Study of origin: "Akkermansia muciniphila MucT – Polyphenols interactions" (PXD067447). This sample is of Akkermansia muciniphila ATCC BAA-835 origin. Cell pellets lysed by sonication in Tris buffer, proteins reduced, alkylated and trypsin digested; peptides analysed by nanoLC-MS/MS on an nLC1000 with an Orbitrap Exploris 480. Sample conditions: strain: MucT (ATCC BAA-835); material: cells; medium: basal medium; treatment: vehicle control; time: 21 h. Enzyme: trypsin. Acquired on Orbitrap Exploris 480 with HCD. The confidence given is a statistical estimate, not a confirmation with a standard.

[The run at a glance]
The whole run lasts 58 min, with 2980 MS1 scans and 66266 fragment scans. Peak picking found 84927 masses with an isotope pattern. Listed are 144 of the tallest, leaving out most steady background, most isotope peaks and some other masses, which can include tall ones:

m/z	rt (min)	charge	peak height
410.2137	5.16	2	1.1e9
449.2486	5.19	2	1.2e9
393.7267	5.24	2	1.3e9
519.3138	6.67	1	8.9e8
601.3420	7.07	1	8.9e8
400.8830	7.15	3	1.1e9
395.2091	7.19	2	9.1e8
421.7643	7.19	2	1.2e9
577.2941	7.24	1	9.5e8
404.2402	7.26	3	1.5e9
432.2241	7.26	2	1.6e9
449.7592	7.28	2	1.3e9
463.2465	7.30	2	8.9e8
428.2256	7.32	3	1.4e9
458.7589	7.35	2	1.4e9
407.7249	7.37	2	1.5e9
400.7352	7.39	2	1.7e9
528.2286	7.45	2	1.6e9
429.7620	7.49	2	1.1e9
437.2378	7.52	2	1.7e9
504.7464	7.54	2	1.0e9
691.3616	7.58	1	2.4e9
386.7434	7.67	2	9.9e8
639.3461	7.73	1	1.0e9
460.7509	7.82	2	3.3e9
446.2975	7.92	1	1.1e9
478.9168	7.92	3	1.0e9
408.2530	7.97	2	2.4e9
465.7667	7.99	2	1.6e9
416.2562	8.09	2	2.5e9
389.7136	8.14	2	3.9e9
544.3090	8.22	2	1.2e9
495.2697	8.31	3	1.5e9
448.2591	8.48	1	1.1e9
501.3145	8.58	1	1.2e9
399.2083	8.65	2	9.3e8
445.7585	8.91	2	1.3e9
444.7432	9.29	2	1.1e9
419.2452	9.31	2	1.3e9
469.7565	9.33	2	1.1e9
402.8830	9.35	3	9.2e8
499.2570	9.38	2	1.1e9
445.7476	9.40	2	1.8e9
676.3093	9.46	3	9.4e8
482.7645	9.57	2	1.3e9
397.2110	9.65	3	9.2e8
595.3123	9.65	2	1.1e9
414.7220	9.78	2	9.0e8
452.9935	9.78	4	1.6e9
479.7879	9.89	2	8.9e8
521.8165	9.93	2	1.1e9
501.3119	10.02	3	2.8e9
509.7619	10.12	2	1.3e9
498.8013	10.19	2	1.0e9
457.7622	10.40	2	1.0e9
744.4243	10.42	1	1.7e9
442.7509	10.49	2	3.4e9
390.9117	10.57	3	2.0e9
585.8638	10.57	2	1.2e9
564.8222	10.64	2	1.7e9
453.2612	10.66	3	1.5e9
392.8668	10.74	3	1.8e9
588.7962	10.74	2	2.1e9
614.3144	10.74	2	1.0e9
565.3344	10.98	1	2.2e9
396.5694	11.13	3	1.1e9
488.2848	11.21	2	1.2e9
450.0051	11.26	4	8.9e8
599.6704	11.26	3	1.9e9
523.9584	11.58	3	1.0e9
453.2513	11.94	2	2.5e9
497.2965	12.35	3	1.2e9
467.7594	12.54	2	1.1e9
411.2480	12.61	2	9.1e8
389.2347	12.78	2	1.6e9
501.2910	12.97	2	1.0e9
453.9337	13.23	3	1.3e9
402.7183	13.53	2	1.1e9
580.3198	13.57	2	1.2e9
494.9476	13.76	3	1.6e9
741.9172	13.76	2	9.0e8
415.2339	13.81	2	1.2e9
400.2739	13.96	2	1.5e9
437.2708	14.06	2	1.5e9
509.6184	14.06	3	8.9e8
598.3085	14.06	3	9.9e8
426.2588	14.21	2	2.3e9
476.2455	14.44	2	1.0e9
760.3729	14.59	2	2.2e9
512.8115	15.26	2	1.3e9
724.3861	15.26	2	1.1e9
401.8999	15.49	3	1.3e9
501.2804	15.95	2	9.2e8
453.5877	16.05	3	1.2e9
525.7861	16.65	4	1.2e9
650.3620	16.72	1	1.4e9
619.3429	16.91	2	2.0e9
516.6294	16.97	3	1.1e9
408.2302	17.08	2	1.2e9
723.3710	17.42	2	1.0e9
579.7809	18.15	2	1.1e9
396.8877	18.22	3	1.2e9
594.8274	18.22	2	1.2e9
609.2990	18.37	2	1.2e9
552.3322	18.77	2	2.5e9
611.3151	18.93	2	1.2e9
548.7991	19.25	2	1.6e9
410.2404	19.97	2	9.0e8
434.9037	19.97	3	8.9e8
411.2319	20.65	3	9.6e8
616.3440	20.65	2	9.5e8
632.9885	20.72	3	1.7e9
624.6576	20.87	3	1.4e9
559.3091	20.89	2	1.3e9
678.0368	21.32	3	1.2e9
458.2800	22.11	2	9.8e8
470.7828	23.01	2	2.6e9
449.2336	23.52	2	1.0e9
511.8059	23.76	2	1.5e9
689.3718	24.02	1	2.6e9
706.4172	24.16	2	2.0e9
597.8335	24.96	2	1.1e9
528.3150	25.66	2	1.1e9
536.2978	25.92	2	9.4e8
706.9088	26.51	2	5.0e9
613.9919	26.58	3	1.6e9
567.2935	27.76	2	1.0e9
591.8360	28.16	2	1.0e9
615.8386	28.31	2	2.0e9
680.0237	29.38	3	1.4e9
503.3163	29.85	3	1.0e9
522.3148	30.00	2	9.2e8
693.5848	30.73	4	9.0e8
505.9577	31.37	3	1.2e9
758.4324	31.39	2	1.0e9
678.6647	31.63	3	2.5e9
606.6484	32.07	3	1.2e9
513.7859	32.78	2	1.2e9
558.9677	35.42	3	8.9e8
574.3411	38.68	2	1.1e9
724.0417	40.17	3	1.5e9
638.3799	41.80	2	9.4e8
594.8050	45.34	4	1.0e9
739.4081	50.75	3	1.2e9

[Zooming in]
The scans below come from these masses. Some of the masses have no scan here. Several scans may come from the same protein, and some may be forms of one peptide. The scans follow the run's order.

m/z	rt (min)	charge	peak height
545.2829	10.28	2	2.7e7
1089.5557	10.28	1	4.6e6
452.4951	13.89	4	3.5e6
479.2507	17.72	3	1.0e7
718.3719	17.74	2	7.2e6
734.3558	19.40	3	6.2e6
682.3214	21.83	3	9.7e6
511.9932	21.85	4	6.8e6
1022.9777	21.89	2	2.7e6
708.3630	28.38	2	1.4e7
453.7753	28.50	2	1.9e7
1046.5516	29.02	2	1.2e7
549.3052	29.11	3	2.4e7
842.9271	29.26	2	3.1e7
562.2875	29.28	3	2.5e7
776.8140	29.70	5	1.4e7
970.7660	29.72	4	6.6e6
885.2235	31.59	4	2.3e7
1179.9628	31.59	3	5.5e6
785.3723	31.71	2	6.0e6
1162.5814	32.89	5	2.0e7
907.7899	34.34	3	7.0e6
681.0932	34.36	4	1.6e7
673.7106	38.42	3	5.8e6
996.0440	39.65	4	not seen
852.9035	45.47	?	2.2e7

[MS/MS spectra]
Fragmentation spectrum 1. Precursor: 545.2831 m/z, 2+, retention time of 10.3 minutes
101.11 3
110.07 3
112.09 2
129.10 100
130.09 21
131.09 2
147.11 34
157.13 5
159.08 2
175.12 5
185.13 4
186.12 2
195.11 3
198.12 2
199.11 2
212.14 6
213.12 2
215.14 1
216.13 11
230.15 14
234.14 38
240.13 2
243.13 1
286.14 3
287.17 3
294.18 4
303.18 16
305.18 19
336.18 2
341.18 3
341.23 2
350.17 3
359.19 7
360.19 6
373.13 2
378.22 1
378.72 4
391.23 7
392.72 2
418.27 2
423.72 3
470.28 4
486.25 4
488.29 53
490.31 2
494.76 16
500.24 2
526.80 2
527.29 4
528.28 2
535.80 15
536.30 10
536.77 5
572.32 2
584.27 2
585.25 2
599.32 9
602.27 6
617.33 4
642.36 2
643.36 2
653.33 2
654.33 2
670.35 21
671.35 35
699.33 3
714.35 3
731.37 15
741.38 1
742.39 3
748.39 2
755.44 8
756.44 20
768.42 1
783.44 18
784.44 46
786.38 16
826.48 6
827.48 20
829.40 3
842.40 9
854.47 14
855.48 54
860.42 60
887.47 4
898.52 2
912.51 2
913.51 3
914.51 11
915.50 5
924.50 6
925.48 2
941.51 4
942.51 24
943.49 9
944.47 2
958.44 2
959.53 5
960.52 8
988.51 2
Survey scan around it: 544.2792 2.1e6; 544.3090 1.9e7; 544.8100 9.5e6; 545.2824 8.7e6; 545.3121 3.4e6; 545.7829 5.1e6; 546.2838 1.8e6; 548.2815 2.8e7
Hits:
1) TKENEPPFK [0.99]
Peak assignments: y(1) (147.11) | y(2) (294.18) | y(3) (391.23) | y(4) (488.29) | y(5) (617.33) | y(6) (731.37) | y(7) (860.42) | y(8) (988.51) | y(8)^2 (494.76) | b(2) (230.15) | b(3) (359.19) | b(5) (602.27) | b(6) (699.33) | b(6)^2 (350.17) | y(1)-H2O (129.10) | y(1)-NH3 (130.09) | y(4)-H2O (470.28) | y(5)-H2O (599.32) | y(6)-NH3 (714.35) | y(7)-H2O (842.40) | y(8)-NH3^2 (486.25) | b(2)-H2O (212.14) | b(2)-NH3 (213.12) | b(3)-H2O (341.18) | b(5)-H2O (584.27) | b(5)-NH3 (585.25) | parent-NH3^2 (536.77) | int ENE (373.13) | K immonium (101.11) | y(1)-NH3 13C (131.09)
Probably co-isolated: ALREEAIASK (2+, m/z 544.31): b(2) (185.13) | y(2) (234.14) | y(3) (305.18) | b(3) (341.23) | y(4) (418.27) | b(6) (670.35) | b(7) (783.44) | b(8) (854.47) | b(9) (941.51)

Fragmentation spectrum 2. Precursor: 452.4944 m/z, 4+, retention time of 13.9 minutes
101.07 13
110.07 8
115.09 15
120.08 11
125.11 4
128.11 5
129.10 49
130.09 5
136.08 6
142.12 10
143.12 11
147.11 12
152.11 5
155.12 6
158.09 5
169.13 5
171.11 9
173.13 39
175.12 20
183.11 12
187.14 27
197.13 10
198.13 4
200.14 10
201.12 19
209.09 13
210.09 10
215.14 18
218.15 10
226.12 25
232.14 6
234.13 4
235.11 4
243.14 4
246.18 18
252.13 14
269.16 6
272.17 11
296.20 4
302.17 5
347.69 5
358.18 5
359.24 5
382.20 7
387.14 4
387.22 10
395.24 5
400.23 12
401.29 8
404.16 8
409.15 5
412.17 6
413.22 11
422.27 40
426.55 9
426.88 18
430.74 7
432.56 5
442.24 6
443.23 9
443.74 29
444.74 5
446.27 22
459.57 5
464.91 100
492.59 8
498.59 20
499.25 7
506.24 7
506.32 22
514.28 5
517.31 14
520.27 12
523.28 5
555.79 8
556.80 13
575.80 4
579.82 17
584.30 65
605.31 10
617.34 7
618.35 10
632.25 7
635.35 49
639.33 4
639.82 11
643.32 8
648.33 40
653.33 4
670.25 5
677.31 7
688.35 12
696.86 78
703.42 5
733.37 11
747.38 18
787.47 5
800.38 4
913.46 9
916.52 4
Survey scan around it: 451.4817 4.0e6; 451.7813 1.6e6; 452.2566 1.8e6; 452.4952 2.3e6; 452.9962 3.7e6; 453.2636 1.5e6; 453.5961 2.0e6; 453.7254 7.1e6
Hits:
1) LTVTPQGAHLASGGREGR [0.99]
Peak assignments: y(1) (175.12) | y(2) (232.14) | y(10)^2 (520.27) | y(11)^2 (555.79) | y(12)^2 (584.30) | y(13)^2 (648.33) | y(13)^3 (432.56) | y(14)^2 (696.86) | y(14)^3 (464.91) | y(15)^2 (747.38) | y(15)^3 (498.59) | b(2) (215.14) | y(1)-NH3 (158.09) | y(9)-NH3^2 (443.23) | y(13)-NH3^2 (639.82) | b(2)-H2O (197.13) | b(3)-H2O (296.20) | b(12)-H2O^2 (579.82) | a(2) (187.14) | int TVT (302.17) | int SGGR (358.18) | Q immonium (101.07) | H immonium (110.07)

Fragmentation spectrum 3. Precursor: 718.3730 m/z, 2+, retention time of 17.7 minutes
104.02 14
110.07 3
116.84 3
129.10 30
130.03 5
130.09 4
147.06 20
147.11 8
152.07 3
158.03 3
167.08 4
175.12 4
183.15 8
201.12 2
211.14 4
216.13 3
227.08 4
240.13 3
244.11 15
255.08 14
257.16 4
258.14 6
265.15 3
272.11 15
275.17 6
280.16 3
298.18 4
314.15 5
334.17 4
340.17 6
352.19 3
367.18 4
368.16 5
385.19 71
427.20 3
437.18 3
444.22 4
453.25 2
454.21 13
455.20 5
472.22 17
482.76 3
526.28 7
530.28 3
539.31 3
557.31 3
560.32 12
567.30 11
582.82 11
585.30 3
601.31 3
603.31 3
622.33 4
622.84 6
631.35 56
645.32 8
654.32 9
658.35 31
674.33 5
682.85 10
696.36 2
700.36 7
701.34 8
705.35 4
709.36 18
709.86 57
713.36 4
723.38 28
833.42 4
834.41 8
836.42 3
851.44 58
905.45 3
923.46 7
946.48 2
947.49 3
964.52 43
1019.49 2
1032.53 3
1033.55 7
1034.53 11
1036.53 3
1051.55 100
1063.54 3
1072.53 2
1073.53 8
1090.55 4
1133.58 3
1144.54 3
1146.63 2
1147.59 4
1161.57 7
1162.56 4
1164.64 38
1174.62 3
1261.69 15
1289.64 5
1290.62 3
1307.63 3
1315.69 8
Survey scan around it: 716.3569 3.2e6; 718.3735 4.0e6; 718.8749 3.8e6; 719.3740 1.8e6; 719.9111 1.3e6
Hits:
1) C[Propionamide]PLSIQYREQK [0.90]
Peak assignments: y(1) (147.11) | y(2) (275.17) | y(4) (560.32) | y(5) (723.38) | y(6) (851.44) | y(7) (964.52) | y(7)^2 (482.76) | y(8) (1051.55) | y(8)^2 (526.28) | y(9) (1164.64) | y(9)^2 (582.82) | y(10) (1261.69) | y(10)^2 (631.35) | b(2) (272.11) | b(3) (385.19) | b(4) (472.22) | b(5) (585.30) | b(6) (713.36) | b(8) (1032.53) | b(9) (1161.57) | b(10) (1289.64) | b(10)^2 (645.32) | y(1)-H2O (129.10) | y(1)-NH3 (130.09) | y(2)-H2O (257.16) | y(2)-NH3 (258.14) | y(6)-H2O (833.42) | y(6)-NH3 (834.41) | y(7)-NH3 (947.49) | y(8)-H2O (1033.55) | y(8)-NH3 (1034.53) | y(9)-H2O (1146.63) | y(9)-NH3 (1147.59) | y(10)-H2O^2 (622.33) | y(10)-NH3^2 (622.84) | b(3)-H2O (367.18) | b(4)-H2O (454.21) | b(5)-H2O (567.30) | b(9)-NH3 (1144.54) | a(1) (147.06) | a(2) (244.11) | a(4) (444.22) | a(5) (557.31) | a(9) (1133.58) | parent-H2O^2 (709.36) | parent-NH3^2 (709.86) | int PL-CO (183.15) | int LS (201.12) | int PL (211.14) | int PLS-H2O (280.16) | int PLS (298.18)

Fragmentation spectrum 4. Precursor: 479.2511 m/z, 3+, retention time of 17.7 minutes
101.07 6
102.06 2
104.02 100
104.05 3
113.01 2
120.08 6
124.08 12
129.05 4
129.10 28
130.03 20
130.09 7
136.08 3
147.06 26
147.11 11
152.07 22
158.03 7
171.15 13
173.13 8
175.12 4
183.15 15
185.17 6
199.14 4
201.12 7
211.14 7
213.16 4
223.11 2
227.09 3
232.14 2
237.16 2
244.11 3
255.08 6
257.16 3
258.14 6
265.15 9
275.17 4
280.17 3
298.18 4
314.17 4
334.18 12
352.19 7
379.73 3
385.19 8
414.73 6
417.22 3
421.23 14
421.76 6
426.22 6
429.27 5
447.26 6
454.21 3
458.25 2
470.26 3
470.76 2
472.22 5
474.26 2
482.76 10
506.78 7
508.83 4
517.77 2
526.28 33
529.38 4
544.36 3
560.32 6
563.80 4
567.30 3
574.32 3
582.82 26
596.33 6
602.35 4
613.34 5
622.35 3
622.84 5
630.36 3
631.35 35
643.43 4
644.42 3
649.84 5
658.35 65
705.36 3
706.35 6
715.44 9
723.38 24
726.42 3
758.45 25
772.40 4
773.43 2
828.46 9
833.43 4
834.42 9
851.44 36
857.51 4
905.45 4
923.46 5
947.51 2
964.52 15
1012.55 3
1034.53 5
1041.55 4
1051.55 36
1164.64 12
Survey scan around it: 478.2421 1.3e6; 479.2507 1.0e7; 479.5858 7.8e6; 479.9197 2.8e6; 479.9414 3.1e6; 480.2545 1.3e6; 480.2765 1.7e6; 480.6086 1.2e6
The same neutral mass as scan 3, in a different charge state and at about the same time. Recurring here: that scan's y(6), y(7), y(7)^2, y(8), y(8)^2, y(9), y(9)^2 and y(10)^2.
Hits:
1) C[Propionamide]PLSIQYREQK [0.90]
Peak assignments: y(1) (147.11) | y(2) (275.17) | y(4) (560.32) | y(5) (723.38) | y(6) (851.44) | y(6)^2 (426.22) | y(7) (964.52) | y(7)^2 (482.76) | y(8) (1051.55) | y(8)^2 (526.28) | y(9) (1164.64) | y(9)^2 (582.82) | y(10)^2 (631.35) | y(10)^3 (421.23) | b(3) (385.19) | b(4) (472.22) | y(1)-H2O (129.10) | y(1)-NH3 (130.09) | y(2)-NH3 (258.14) | y(5)-H2O (705.36) | y(5)-NH3 (706.35) | y(6)-H2O (833.43) | y(6)-NH3 (834.42) | y(6)-H2O^2 (417.22) | y(8)-NH3 (1034.53) | y(8)-NH3^2 (517.77) | y(10)-H2O^2 (622.35) | y(10)-NH3^2 (622.84) | b(4)-H2O (454.21) | b(5)-H2O (567.30) | a(1) (147.06) | a(2) (244.11) | int PLS-H2O (280.17) | int PLS (298.18) | Q immonium (101.07) | E immonium (102.06) | Y immonium (136.08)

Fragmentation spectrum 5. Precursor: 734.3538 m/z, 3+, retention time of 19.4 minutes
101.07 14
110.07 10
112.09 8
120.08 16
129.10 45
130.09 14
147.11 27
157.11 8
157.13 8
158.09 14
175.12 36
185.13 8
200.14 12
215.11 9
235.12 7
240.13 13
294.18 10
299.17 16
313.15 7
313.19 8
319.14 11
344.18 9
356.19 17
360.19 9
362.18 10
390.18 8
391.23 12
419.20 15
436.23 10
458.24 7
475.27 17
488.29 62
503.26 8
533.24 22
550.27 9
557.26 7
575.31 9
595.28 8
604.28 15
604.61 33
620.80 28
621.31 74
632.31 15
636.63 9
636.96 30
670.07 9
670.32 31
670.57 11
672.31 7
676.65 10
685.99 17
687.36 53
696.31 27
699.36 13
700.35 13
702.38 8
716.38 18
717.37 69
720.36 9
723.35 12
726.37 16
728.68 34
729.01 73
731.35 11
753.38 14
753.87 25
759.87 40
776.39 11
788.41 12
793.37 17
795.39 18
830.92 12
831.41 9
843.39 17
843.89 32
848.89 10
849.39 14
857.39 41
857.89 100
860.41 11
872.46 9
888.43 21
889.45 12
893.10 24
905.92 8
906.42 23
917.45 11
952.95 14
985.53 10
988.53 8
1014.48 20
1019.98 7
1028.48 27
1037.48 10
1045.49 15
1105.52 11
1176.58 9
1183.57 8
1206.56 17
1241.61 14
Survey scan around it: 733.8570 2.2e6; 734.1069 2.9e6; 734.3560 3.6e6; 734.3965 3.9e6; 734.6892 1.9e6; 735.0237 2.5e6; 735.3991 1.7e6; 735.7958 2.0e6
Relative to scan 1, the neutral mass is about 1111.49 Da heavier. Recurring here: scan 1's y(1), y(2), y(3), y(4), y(7) and y(8). Shifted by that mass, divided by the ion's charge: scan 1's b(6)^2 to 905.92 (b(14)^2 here).
Hits:
1) RFNYDMERTKENEPPFK [0.90]
Peak assignments: y(1) (147.11) | y(2) (294.18) | y(3) (391.23) | y(4) (488.29) | y(7) (860.41) | y(8) (988.53) | y(12)^2 (753.38) | b(5) (696.31) | b(13)^2 (857.39) | b(14)^2 (905.92) | y(1)-H2O (129.10) | y(1)-NH3 (130.09) | y(7)-NH3 (843.39) | y(16)-NH3^2 (1014.48) | parent-NH3^3 (728.68) | R-NH3 immonium (112.09) | F immonium (120.08) | parent-NH3^3 13C (729.01) | y(12)^2 13C (753.87)

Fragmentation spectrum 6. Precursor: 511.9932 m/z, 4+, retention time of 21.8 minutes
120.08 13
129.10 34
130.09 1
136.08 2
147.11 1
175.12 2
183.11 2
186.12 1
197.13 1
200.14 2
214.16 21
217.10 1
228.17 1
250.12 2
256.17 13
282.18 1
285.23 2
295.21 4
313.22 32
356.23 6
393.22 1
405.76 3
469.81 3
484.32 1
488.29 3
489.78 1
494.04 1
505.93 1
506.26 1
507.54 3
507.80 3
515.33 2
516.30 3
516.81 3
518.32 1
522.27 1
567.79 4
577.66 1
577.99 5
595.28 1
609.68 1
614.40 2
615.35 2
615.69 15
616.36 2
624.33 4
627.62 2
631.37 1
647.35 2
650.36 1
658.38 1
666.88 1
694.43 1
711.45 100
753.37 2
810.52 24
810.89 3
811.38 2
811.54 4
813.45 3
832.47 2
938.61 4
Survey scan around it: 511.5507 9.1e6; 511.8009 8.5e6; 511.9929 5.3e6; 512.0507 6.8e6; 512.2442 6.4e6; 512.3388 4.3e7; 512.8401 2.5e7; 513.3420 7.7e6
Against scan 5, the neutral mass is about 156.10 Da lighter. Shared peaks include that scan's y(1), y(4) and y(12)^2.
Hits:
1) FNYDMERTKENEPPFK [0.90]
Peak assignments: y(1) (147.11) | y(4) (488.29) | y(12)^2 (753.37) | y(13)^2 (810.89) | y(14)^3 (595.28) | y(1)-H2O (129.10) | y(1)-NH3 (130.09) | F immonium (120.08) | Y immonium (136.08)

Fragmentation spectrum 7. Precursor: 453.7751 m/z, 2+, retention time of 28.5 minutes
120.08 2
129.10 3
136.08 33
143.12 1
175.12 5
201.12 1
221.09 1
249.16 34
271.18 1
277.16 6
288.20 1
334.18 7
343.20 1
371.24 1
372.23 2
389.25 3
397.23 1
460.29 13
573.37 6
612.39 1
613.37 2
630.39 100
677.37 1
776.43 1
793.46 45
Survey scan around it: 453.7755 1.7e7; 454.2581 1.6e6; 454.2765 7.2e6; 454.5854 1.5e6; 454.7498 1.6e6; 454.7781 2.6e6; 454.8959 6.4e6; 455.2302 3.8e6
Hits:
1) IYGLATLR [0.99]
Peak assignments: y(1) (175.12) | y(2) (288.20) | y(3) (389.25) | y(4) (460.29) | y(5) (573.37) | y(6) (630.39) | y(7) (793.46) | y(7)^2 (397.23) | b(2) (277.16) | b(3) (334.18) | y(2)-NH3 (271.18) | y(3)-H2O (371.24) | y(3)-NH3 (372.23) | y(6)-H2O (612.39) | y(6)-NH3 (613.37) | y(7)-NH3 (776.43) | a(2) (249.16) | int YG (221.09) | int GLAT (343.20) | Y immonium (136.08)

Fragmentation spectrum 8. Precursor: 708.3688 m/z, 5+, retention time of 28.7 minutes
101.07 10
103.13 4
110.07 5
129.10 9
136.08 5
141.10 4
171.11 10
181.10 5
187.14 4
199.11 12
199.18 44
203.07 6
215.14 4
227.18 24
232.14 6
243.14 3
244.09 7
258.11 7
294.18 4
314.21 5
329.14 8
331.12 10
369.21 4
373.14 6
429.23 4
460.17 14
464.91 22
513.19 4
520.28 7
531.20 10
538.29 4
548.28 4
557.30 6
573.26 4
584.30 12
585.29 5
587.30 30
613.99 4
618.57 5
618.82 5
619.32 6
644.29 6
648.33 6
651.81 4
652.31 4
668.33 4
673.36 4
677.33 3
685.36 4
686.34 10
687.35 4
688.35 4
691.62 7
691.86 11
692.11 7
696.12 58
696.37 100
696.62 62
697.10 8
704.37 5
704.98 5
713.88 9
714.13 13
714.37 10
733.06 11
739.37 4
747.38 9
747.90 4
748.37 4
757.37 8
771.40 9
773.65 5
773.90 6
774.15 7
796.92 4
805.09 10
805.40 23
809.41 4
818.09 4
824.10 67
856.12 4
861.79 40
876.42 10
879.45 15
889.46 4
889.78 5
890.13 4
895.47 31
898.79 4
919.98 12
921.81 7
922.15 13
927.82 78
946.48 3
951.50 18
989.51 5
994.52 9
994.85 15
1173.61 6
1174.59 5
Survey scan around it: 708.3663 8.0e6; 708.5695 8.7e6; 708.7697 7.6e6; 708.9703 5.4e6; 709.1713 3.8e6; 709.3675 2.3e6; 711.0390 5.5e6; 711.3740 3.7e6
Against scan 2, this peptide measures about 1730.86 Da heavier. The peaks in common include that scan's y(2), y(10)^2, y(12)^2, y(13)^2, y(14)^3 and y(15)^2.
Hits:
1) LLSDQEAPTLGTDAYRLTVTPQGAHLASGGREGR [0.99]
Peak assignments: y(2) (232.14) | y(3)^2 (181.10) | y(10)^2 (520.28) | y(12)^2 (584.30) | y(13)^2 (648.33) | y(14)^3 (464.91) | y(15)^2 (747.38) | y(16)^2 (796.92) | y(21)^3 (733.06) | y(22)^3 (771.40) | y(23)^3 (805.09) | y(24)^3 (824.10) | y(25)^3 (861.79) | y(26)^3 (895.47) | y(27)^3 (927.82) | y(28)^3 (951.50) | y(29)^3 (994.52) | b(2) (227.18) | b(3) (314.21) | b(4) (429.23) | b(5) (557.30) | b(6) (686.34) | b(7) (757.37) | b(25)^3 (879.45) | y(14)-NH3^2 (688.35) | b(6)-H2O (668.33) | b(7)-H2O (739.37) | a(2) (199.18) | int LG (171.11) | int TL-CO (187.14) | int PT (199.11) | int SD (203.07) | int TL (215.14) | int DQ (244.09) | int QE (258.11) | int QEA (329.14) | int SDQ (331.12) | int PTLG (369.21) | int DQE (373.14) | int SDQE (460.17) | Q immonium (101.07) | H immonium (110.07) | Y immonium (136.08)

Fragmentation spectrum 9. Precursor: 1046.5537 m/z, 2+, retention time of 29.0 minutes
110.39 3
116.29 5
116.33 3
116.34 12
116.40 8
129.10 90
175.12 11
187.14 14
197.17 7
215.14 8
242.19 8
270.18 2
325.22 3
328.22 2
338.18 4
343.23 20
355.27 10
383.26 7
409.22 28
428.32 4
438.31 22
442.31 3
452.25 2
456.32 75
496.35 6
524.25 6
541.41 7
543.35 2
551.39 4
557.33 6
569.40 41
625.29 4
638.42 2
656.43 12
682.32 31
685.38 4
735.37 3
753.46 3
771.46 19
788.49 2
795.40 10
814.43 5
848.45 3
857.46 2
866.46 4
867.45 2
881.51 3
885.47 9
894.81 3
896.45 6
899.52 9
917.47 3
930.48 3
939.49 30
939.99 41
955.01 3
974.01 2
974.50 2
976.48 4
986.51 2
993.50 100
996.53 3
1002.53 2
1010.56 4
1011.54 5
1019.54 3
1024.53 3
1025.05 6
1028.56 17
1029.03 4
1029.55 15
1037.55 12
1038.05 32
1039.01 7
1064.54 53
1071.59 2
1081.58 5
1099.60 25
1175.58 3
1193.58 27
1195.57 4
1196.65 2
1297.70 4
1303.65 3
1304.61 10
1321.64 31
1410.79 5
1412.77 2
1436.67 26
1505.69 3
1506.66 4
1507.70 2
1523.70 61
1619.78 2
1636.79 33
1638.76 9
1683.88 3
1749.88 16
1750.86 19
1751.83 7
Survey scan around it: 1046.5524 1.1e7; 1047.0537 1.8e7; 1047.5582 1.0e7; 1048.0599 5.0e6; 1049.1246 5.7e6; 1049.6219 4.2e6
Hits:
1) TLKLLSDQEAPTLGTDAYR [0.99]
Peak assignments: y(1) (175.12) | y(2) (338.18) | y(3) (409.22) | y(4) (524.25) | y(5) (625.29) | y(6) (682.32) | y(7) (795.40) | y(8) (896.45) | y(9) (993.50) | y(10) (1064.54) | y(11) (1193.58) | y(12) (1321.64) | y(13) (1436.67) | y(14) (1523.70) | y(15) (1636.79) | y(17)^2 (939.49) | b(2) (215.14) | b(3) (343.23) | b(4) (456.32) | b(5) (569.40) | b(6) (656.43) | b(7) (771.46) | b(8) (899.52) | b(9) (1028.56) | b(10) (1099.60) | b(11) (1196.65) | b(12) (1297.70) | b(13) (1410.79) | b(16) (1683.88) | y(9)-NH3 (976.48) | y(12)-NH3 (1304.61) | y(14)-H2O (1505.69) | y(17)-H2O^2 (930.48) | b(3)-H2O (325.22) | b(4)-H2O (438.31) | b(5)-H2O (551.39) | b(6)-H2O (638.42) | b(7)-H2O (753.46) | b(8)-H2O (881.51) | b(9)-H2O (1010.56) | b(9)-NH3 (1011.54) | b(10)-H2O (1081.58) | a(2) (187.14) | a(4) (428.32) | a(5) (541.41) | parent-H2O^2 (1037.55) | parent-NH3^2 (1038.05) | int LK (242.19) | int LKL (355.27) | int KLLS (442.31) | y(17)^2 13C (939.99)

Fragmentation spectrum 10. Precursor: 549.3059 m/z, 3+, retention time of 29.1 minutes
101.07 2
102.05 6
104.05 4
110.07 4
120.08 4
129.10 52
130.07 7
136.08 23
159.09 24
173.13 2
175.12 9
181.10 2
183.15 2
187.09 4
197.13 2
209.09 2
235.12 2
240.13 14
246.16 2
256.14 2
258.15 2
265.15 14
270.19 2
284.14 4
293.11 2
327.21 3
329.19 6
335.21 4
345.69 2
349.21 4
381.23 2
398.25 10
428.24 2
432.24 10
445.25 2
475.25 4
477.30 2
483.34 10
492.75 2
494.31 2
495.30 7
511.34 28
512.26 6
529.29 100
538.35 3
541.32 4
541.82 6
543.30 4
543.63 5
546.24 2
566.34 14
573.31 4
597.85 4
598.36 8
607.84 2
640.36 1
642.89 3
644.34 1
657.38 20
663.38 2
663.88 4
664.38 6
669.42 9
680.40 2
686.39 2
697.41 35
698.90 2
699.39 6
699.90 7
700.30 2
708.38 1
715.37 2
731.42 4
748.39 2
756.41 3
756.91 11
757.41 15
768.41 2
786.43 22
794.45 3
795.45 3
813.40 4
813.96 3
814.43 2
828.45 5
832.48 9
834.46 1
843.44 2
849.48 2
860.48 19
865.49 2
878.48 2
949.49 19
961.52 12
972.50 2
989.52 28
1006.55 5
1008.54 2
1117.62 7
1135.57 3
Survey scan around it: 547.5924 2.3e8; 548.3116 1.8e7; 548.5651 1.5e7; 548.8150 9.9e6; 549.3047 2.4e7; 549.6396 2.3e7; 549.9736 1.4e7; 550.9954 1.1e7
Hits:
1) RIQLWYEKPWAR [0.99]
Peak assignments: y(1) (175.12) | y(2) (246.16) | y(3) (432.24) | y(4) (529.29) | y(4)^2 (265.15) | y(5) (657.38) | y(5)^2 (329.19) | y(6) (786.43) | y(7) (949.49) | y(7)^2 (475.25) | y(8) (1135.57) | b(2) (270.19) | b(3) (398.25) | b(4) (511.34) | b(5) (697.41) | b(5)^2 (349.21) | b(6) (860.48) | b(7) (989.52) | b(8) (1117.62) | b(9)^2 (607.84) | y(5)-NH3 (640.36) | y(6)-H2O (768.41) | b(4)-NH3 (494.31) | b(6)-NH3 (843.44) | b(7)-NH3 (972.50) | a(4) (483.34) | a(5) (669.42) | a(6) (832.48) | a(7) (961.52) | parent-H2O^3 (543.30) | parent-NH3^3 (543.63) | int EK-H2O (240.13) | int PW-CO (256.14) | int EK (258.15) | int PW (284.14) | int YE (293.11) | int IQLW (541.32) | Q immonium (101.07) | E immonium (102.05) | Y immonium (136.08) | W immonium (159.09)
Probably co-isolated: RVAPAALDAMIEKVGLSHRR (4+, m/z 548.31): b(3) (327.21) | b(5) (495.30) | b(6) (566.34) | b(8) (794.45) | b(9) (865.49)

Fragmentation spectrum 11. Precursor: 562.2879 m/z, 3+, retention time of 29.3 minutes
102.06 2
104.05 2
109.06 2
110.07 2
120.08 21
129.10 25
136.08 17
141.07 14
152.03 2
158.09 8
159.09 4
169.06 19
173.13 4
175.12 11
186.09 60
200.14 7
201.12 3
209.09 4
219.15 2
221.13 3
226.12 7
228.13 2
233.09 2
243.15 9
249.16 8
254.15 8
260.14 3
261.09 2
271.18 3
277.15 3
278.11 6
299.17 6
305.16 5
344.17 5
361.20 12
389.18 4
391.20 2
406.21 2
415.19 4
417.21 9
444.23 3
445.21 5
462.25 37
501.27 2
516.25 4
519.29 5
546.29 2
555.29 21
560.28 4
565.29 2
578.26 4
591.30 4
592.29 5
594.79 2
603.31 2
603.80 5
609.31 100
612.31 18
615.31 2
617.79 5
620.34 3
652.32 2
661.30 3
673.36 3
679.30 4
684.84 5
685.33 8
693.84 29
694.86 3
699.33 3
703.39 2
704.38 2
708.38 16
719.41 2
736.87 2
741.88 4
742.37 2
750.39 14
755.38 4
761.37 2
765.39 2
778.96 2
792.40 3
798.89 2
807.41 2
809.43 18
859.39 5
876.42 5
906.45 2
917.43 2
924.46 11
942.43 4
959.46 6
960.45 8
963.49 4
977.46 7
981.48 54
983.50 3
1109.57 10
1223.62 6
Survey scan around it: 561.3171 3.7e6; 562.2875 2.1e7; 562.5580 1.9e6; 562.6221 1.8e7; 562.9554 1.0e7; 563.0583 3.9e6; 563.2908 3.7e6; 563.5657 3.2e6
Hits:
1) ANIYNKGDTVFTWR [0.99]
Peak assignments: y(1) (175.12) | y(2) (361.20) | y(3) (462.25) | y(4) (609.31) | y(4)^2 (305.16) | y(5) (708.38) | y(6) (809.43) | y(7) (924.46) | y(8) (981.48) | y(9) (1109.57) | y(9)^2 (555.29) | y(11)^2 (693.84) | y(12)^2 (750.39) | y(13)^2 (807.41) | b(2) (186.09) | b(3) (299.17) | b(8) (876.42) | b(9) (977.46) | b(11)^2 (612.31) | y(2)-NH3 (344.17) | y(3)-H2O (444.23) | y(4)-H2O (591.30) | y(4)-NH3 (592.29) | y(6)-NH3 (792.40) | y(7)-H2O (906.45) | y(9)-H2O^2 (546.29) | y(11)-H2O^2 (684.84) | y(11)-NH3^2 (685.33) | y(12)-NH3^2 (741.88) | y(13)-NH3^2 (798.89) | b(2)-NH3 (169.06) | b(4)-NH3 (445.21) | b(8)-NH3 (859.39) | b(9)-H2O (959.46) | b(9)-NH3 (960.45) | b(11)-H2O^2 (603.31) | b(11)-NH3^2 (603.80) | a(2) (158.09) | a(3) (271.18) | int TV-CO (173.13) | int NI-CO (200.14) | int TV (201.12) | int NI (228.13) | int NK (243.15) | int IY-CO (249.16) | int IY (277.15) | int YN (278.11) | int NIY (391.20) | int YNK (406.21) | int NKGD (415.19) | int IYNK (519.29) | F immonium (120.08) | Y immonium (136.08) | W immonium (159.09)

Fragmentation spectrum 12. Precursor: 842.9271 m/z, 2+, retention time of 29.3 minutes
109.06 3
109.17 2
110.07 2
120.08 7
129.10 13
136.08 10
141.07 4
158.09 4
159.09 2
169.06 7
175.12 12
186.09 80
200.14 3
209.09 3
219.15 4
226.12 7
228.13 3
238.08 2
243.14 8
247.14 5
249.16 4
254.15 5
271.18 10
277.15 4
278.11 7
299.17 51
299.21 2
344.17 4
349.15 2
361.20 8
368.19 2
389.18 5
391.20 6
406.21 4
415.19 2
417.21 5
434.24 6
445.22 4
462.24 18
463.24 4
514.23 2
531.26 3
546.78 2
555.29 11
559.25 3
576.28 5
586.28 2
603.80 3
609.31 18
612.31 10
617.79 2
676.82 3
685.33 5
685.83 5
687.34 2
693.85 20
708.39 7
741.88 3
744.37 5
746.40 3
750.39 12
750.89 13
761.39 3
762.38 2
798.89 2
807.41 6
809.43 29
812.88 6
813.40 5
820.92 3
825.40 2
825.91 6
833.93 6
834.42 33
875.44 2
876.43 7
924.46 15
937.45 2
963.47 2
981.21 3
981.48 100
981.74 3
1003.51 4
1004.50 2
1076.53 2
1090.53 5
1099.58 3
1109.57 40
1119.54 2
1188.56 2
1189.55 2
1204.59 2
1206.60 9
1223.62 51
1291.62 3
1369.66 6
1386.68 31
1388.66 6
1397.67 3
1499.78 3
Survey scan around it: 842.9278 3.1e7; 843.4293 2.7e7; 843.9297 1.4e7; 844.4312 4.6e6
Same neutral mass as scan 11, at another charge and at about the same time. Shared peaks include scan 11's y(6), y(7), y(8), y(9), y(9)^2, y(11)^2, y(12)^2 and y(13)^2.
Hits:
1) ANIYNKGDTVFTWR [0.99]
Peak assignments: y(1) (175.12) | y(2) (361.20) | y(4) (609.31) | y(5) (708.39) | y(6) (809.43) | y(7) (924.46) | y(8) (981.48) | y(9) (1109.57) | y(9)^2 (555.29) | y(11) (1386.68) | y(11)^2 (693.85) | y(12) (1499.78) | y(12)^2 (750.39) | y(13)^2 (807.41) | b(2) (186.09) | b(3) (299.17) | b(4) (462.24) | b(5) (576.28) | b(7) (761.39) | b(8) (876.43) | b(10) (1076.53) | b(11) (1223.62) | b(11)^2 (612.31) | y(2)-NH3 (344.17) | y(8)-H2O (963.47) | y(9)-NH3^2 (546.78) | y(11)-NH3 (1369.66) | y(11)-NH3^2 (685.33) | y(12)-NH3^2 (741.88) | y(13)-NH3^2 (798.89) | b(2)-NH3 (169.06) | b(4)-NH3 (445.22) | b(5)-NH3 (559.25) | b(6)-NH3 (687.34) | b(7)-NH3 (744.37) | b(11)-NH3 (1206.60) | b(11)-NH3^2 (603.80) | a(2) (158.09) | a(3) (271.18) | a(4) (434.24) | parent-H2O^2 (833.93) | parent-NH3^2 (834.42) | int NI-CO (200.14) | int NI (228.13) | int NK (243.14) | int IY-CO (249.16) | int IY (277.15) | int YN (278.11) | int NIY (391.20) | int YNK (406.21) | int NKGD (415.19) | F immonium (120.08) | Y immonium (136.08) | W immonium (159.09) | y(11)-NH3^2 13C (685.83) | y(12)^2 13C (750.89)
Probably co-isolated: VFFSNSGAESNDGLIK (2+, m/z 842.91): b(2) (247.14) | y(8) (875.44) | y(10) (1003.51) | y(11) (1090.53) | y(13) (1291.62)

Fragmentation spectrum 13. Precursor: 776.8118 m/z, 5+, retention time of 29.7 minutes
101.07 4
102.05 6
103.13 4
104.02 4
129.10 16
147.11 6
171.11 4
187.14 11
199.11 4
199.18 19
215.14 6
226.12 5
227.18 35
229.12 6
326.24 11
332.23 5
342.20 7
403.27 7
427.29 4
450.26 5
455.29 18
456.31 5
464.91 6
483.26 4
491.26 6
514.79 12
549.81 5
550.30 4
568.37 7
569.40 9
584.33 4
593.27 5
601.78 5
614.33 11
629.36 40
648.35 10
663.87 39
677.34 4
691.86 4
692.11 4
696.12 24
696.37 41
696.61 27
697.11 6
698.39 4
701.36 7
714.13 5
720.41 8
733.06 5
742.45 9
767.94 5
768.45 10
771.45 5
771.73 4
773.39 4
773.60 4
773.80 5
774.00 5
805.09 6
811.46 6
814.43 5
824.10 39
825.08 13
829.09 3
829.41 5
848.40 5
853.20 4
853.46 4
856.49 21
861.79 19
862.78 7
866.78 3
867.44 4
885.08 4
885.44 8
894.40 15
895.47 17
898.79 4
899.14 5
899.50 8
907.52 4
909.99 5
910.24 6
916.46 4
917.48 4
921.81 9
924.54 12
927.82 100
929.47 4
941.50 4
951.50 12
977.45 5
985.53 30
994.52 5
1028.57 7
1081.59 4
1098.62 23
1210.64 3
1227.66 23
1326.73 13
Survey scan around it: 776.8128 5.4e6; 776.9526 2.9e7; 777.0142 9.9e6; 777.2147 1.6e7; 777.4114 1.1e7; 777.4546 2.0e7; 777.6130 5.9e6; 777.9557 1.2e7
Compared with scan 8, this peptide measures about 342.22 Da heavier. Shared peaks include scan 8's y(21)^3, y(23)^3, y(24)^3, y(25)^3, y(26)^3, y(27)^3, y(28)^3 and y(29)^3. Shifted by that mass: scan 8's b(2) to 569.40 (b(5) here), b(4) to 771.45 (b(7) here), b(6) to 1028.57 (b(9) here).
Hits:
1) TLKLLSDQEAPTLGTDAYRLTVTPQGAHLASGGREGR [0.90]
Peak assignments: y(14)^3 (464.91) | y(21)^3 (733.06) | y(23)^3 (805.09) | y(24)^3 (824.10) | y(25)^3 (861.79) | y(26)^3 (895.47) | y(27)^3 (927.82) | y(28)^3 (951.50) | y(29)^3 (994.52) | b(2) (215.14) | b(4) (456.31) | b(5) (569.40) | b(7) (771.45) | b(8)^2 (450.26) | b(9) (1028.57) | b(9)^2 (514.79) | b(10)^2 (550.30) | y(9)-NH3 (885.44) | b(10)-H2O (1081.59) | a(2) (187.14) | Q immonium (101.07) | E immonium (102.05)
Probably co-isolated: LLVELENLPEAGKK (2+, m/z 776.95): y(1) (147.11) | b(2) (227.18) | b(3) (326.24) | y(3) (332.23) | y(4) (403.27) | b(4) (455.29) | b(5) (568.37) | y(6) (629.36) | y(7) (742.45) | b(7) (811.46) | y(8) (856.49) | b(8) (924.54) | y(9) (985.53) | y(10) (1098.62) | y(11) (1227.66) | y(12) (1326.73)

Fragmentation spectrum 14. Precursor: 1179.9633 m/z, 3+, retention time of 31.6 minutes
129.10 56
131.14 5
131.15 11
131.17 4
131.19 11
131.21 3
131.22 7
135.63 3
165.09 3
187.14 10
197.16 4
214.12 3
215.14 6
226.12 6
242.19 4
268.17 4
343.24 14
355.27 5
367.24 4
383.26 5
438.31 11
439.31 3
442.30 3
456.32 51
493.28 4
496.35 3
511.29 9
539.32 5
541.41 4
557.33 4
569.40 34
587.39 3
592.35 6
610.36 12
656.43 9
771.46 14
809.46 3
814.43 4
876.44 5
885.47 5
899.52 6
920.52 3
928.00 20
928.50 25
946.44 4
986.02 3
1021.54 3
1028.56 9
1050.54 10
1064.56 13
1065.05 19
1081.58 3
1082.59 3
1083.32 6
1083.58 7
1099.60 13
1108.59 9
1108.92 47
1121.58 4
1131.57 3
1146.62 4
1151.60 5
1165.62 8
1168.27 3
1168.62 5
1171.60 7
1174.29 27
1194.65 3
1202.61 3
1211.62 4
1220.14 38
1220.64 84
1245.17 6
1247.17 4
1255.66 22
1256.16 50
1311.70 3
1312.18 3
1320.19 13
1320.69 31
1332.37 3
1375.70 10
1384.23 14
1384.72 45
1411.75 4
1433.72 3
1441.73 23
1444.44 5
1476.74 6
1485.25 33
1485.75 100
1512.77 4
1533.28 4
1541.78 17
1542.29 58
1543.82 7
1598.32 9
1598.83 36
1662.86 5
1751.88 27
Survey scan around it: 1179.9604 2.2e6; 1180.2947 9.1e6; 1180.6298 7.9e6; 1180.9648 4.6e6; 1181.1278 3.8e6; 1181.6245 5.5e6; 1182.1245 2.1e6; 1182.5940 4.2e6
Relative to scan 13, this peptide measures about 342.15 Da lighter. Recurring here: that scan's b(2), b(4), b(5), b(7) and b(9).
Hits:
1) TLKLLSDQEAPTLGTDAYRLTVTPQGAHLASGGR [0.90]
Peak assignments: y(11) (1050.54) | y(12) (1151.60) | y(18)^2 (928.00) | y(21)^2 (1064.56) | y(23)^2 (1171.60) | y(24)^2 (1220.14) | y(25)^2 (1255.66) | y(26)^2 (1320.19) | y(27)^2 (1384.23) | y(28)^2 (1441.73) | y(29)^2 (1485.25) | y(30)^2 (1541.78) | y(31)^2 (1598.32) | b(2) (215.14) | b(3) (343.24) | b(4) (456.32) | b(5) (569.40) | b(6) (656.43) | b(7) (771.46) | b(8) (899.52) | b(9) (1028.56) | b(10) (1099.60) | y(24)-NH3^2 (1211.62) | y(27)-NH3^2 (1375.70) | y(29)-NH3^2 (1476.74) | y(30)-NH3^2 (1533.28) | b(4)-H2O (438.31) | b(10)-H2O (1081.58) | a(2) (187.14) | a(5) (541.41) | parent-NH3^3 (1174.29) | int LKL (355.27) | int KLLS (442.30) | y(18)^2 13C (928.50) | b(10)-H2O 13C (1082.59) | y(24)^2 13C (1220.64) | y(25)^2 13C (1256.16) | y(26)^2 13C (1320.69) | y(29)^2 13C (1485.75) | y(30)^2 13C (1542.29)

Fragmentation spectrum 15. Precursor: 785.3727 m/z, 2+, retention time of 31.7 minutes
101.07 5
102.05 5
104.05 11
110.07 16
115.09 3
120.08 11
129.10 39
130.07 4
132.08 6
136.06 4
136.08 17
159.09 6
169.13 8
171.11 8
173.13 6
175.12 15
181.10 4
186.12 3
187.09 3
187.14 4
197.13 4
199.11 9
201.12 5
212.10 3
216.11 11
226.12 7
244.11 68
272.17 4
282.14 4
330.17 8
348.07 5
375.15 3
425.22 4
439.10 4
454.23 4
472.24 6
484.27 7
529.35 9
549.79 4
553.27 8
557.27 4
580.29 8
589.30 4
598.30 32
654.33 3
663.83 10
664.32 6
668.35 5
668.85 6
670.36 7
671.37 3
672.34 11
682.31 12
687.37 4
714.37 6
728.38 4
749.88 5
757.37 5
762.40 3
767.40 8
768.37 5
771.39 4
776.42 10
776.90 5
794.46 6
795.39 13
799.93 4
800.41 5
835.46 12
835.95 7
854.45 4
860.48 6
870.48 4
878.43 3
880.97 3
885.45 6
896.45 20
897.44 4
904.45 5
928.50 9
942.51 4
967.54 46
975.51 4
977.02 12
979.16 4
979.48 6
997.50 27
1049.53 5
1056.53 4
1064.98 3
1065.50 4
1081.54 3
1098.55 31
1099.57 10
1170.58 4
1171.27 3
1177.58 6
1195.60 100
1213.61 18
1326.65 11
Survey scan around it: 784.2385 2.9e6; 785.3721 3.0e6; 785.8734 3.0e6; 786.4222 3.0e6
Hits:
1) GWMPTTTLEQSYR [0.99]
Peak assignments: y(1) (175.12) | y(3) (425.22) | y(4) (553.27) | y(5) (682.31) | y(6) (795.39) | y(7) (896.45) | y(8) (997.50) | y(9) (1098.55) | y(10) (1195.60) | y(10)^2 (598.30) | y(11) (1326.65) | y(11)^2 (663.83) | b(2) (244.11) | b(3) (375.15) | y(7)-H2O (878.43) | y(8)-H2O (979.48) | y(10)-H2O (1177.58) | y(10)-H2O^2 (589.30) | a(2) (216.11) | int PT-CO (171.11) | int PT-H2O (181.10) | int PT (199.11) | Q immonium (101.07) | E immonium (102.05) | M immonium (104.05) | Y immonium (136.08) | W immonium (159.09)

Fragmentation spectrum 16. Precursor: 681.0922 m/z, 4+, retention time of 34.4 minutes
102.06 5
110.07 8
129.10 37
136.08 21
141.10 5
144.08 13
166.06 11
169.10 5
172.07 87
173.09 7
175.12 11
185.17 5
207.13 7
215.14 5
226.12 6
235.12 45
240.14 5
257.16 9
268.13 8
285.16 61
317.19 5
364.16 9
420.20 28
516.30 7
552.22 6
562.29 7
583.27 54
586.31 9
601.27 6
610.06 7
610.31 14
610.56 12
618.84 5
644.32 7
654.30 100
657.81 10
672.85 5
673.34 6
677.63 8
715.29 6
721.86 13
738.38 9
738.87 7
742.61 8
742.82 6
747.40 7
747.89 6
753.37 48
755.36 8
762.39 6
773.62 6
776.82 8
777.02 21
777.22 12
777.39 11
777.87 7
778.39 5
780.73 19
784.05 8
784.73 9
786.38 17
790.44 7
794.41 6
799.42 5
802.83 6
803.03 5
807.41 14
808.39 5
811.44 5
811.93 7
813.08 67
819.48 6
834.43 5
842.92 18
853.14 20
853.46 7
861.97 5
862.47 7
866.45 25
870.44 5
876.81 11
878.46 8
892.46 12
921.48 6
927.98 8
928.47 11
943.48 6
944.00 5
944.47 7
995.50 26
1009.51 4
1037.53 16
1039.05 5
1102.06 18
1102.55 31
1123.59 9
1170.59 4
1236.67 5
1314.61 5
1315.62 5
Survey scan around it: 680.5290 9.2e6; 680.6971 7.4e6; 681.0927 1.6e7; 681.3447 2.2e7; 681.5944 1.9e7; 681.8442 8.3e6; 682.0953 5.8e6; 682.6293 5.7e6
Hits:
1) NGIPHEGMYTKQELKELVAYCAAR [0.99]
Peak assignments: y(1) (175.12) | y(3) (317.19) | y(4) (420.20) | y(5) (583.27) | y(6) (654.30) | y(7) (753.37) | y(8) (866.45) | y(9) (995.50) | y(10) (1123.59) | y(10)^2 (562.29) | y(11) (1236.67) | y(11)^2 (618.84) | y(13)^2 (747.40) | y(14)^2 (811.44) | y(15)^2 (861.97) | y(18)^2 (1037.53) | y(19)^2 (1102.06) | y(20)^2 (1170.59) | y(20)^3 (780.73) | y(21)^3 (813.08) | b(2) (172.07) | b(3) (285.16) | y(13)-H2O^2 (738.38) | y(13)-NH3^2 (738.87) | b(3)-NH3 (268.13) | a(2) (144.08) | a(3) (257.16) | int PH-CO (207.13) | int PH (235.12) | int PHE (364.16) | int PHEGM (552.22) | int PHEGMY (715.29) | E immonium (102.06) | H immonium (110.07) | Y immonium (136.08) | y(15)^2 13C (862.47) | y(19)^2 13C (1102.55)

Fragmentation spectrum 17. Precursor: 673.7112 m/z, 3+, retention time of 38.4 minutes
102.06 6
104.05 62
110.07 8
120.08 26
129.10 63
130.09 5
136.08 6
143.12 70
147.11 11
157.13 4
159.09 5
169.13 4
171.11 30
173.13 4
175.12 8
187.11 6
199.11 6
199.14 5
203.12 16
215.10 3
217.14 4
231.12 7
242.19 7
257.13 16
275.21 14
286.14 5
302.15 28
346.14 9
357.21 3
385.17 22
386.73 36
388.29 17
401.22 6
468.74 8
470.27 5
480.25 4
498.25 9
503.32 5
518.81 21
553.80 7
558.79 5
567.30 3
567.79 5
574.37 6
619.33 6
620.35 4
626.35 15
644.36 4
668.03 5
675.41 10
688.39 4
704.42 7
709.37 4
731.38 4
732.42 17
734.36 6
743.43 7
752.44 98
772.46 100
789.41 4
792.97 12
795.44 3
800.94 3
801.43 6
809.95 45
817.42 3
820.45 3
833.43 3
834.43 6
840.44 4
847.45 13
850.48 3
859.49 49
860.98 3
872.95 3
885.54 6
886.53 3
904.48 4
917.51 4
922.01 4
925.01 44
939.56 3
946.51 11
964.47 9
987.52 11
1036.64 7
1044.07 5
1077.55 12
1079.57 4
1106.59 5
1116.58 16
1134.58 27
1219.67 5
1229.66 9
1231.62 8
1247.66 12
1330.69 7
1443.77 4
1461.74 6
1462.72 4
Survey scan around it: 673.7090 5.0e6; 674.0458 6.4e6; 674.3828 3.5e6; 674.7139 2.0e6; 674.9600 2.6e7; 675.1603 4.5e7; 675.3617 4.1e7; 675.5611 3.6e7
Hits:
1) GLMVDPARFFIPTADLKK [0.99]
Peak assignments: y(1) (147.11) | y(2) (275.21) | y(3) (388.29) | y(4) (503.32) | y(6) (675.41) | y(7) (772.46) | y(7)^2 (386.73) | y(8) (885.54) | y(13)^2 (752.44) | y(14)^2 (809.95) | y(15)^2 (859.49) | y(16)^2 (925.01) | b(2) (171.11) | b(3) (302.15) | b(4) (401.22) | b(8) (840.44) | b(9) (987.52) | b(10) (1134.58) | b(10)^2 (567.79) | b(11) (1247.66) | b(16)^2 (872.95) | y(1)-H2O (129.10) | y(1)-NH3 (130.09) | y(13)-H2O^2 (743.43) | y(14)-H2O^2 (800.94) | y(14)-NH3^2 (801.43) | y(15)-H2O^2 (850.48) | b(11)-H2O (1229.66) | a(2) (143.12) | a(10) (1106.59) | a(11) (1219.67) | parent-NH3^3 (668.03) | int VD-CO (187.11) | int PT (199.11) | int MV-CO (203.12) | int VD (215.10) | int MV (231.12) | int LK (242.19) | int MVD (346.14) | int DLK (357.21) | int PTAD (385.17) | int PTADL (498.25) | int PTADLK (626.35) | int PARFFI (732.42) | M immonium (104.05) | F immonium (120.08)

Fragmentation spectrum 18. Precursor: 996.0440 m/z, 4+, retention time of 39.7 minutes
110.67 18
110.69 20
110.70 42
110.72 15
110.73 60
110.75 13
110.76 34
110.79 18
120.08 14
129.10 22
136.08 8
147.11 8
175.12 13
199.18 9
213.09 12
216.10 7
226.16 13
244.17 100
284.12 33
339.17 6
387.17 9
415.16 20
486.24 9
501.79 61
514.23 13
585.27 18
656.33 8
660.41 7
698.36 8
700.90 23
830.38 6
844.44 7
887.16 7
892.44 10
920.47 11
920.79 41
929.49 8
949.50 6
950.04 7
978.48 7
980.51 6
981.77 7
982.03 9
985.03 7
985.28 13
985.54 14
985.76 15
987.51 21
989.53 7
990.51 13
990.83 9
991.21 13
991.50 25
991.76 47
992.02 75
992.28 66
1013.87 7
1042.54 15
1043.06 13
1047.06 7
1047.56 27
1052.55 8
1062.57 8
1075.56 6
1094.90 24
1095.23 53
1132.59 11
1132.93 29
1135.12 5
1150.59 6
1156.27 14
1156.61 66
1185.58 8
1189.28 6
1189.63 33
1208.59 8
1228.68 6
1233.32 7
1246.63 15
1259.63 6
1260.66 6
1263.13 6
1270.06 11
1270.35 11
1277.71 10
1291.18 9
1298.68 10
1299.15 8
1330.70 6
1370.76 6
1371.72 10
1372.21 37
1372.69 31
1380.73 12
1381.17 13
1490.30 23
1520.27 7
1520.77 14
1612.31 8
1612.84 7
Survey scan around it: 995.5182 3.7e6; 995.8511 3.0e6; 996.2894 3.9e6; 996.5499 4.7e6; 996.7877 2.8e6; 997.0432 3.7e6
Hits:
1) IYGLATLRQLRDQLAGQPEGIPCGVITDKPRYPWR [0.60]
2) something unlisted [0.40]
Peak assignments: y(1) (175.12) | y(7)^2 (501.79) | y(14)^2 (844.44) | y(16)^2 (929.49) | y(18)^2 (1042.54) | y(23)^2 (1291.18) | b(12)^2 (700.90) | b(19)^2 (1062.57) | b(28)^2 (1490.30) | y(7)-NH3 (985.54) | Y immonium (136.08)

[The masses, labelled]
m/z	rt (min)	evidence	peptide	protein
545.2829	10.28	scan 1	TKENEPPFK	beta-N-acetylhexosaminidase (B2UP58)
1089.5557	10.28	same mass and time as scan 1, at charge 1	TKENEPPFK	beta-N-acetylhexosaminidase (B2UP58)
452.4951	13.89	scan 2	LTVTPQGAHLASGGREGR	beta-N-acetylhexosaminidase (B2UP58)
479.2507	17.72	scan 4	C[Propionamide]PLSIQYREQK	beta-N-acetylhexosaminidase (B2UP58)
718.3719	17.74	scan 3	C[Propionamide]PLSIQYREQK	beta-N-acetylhexosaminidase (B2UP58)
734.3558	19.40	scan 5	RFNYDMERTKENEPPFK	beta-N-acetylhexosaminidase (B2UP58)
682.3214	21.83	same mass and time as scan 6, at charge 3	FNYDMERTKENEPPFK	beta-N-acetylhexosaminidase (B2UP58)
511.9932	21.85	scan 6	FNYDMERTKENEPPFK	beta-N-acetylhexosaminidase (B2UP58)
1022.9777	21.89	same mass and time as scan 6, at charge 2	FNYDMERTKENEPPFK	beta-N-acetylhexosaminidase (B2UP58)
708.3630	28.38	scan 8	LLSDQEAPTLGTDAYRLTVTPQGAHLASGGREGR	beta-N-acetylhexosaminidase (B2UP58)
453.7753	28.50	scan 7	IYGLATLR	beta-N-acetylhexosaminidase (B2UP58)
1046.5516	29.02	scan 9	TLKLLSDQEAPTLGTDAYR	beta-N-acetylhexosaminidase (B2UP58)
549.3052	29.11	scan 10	RIQLWYEKPWAR	beta-N-acetylhexosaminidase (B2UP58)
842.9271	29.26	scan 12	ANIYNKGDTVFTWR	beta-N-acetylhexosaminidase (B2UP58)
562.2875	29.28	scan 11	ANIYNKGDTVFTWR	beta-N-acetylhexosaminidase (B2UP58)
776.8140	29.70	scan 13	TLKLLSDQEAPTLGTDAYRLTVTPQGAHLASGGREGR	beta-N-acetylhexosaminidase (B2UP58)
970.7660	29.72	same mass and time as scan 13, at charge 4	TLKLLSDQEAPTLGTDAYRLTVTPQGAHLASGGREGR	beta-N-acetylhexosaminidase (B2UP58)
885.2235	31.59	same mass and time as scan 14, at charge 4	TLKLLSDQEAPTLGTDAYRLTVTPQGAHLASGGR	beta-N-acetylhexosaminidase (B2UP58)
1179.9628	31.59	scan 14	TLKLLSDQEAPTLGTDAYRLTVTPQGAHLASGGR	beta-N-acetylhexosaminidase (B2UP58)
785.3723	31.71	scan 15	GWMPTTTLEQSYR	beta-N-acetylhexosaminidase (B2UP58)
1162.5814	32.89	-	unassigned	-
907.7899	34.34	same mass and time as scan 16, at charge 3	NGIPHEGMYTKQELKELVAYCAAR	beta-N-acetylhexosaminidase (B2UP58)
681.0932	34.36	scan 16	NGIPHEGMYTKQELKELVAYCAAR	beta-N-acetylhexosaminidase (B2UP58)
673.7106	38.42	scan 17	GLMVDPARFFIPTADLKK	beta-N-acetylhexosaminidase (B2UP58)
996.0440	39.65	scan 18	IYGLATLRQLRDQLAGQPEGIPCGVITDKPRYPWR (uncertain)	beta-N-acetylhexosaminidase (B2UP58), if the peptide is right
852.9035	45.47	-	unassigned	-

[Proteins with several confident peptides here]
- Scans 1, 2, 3, 4, 5, 6, 7, 8, 9, 10, 11, 12, 13, 14, 15, 16 and 17: 15 peptides of beta-N-acetylhexosaminidase (Amuc_2019, B2UP58). These scans cover residues 55-99, 127-144, 190-213, 301-311, 337-362, 402-414 and 488-504 of its 504 residues. Scan 18 may belong here too.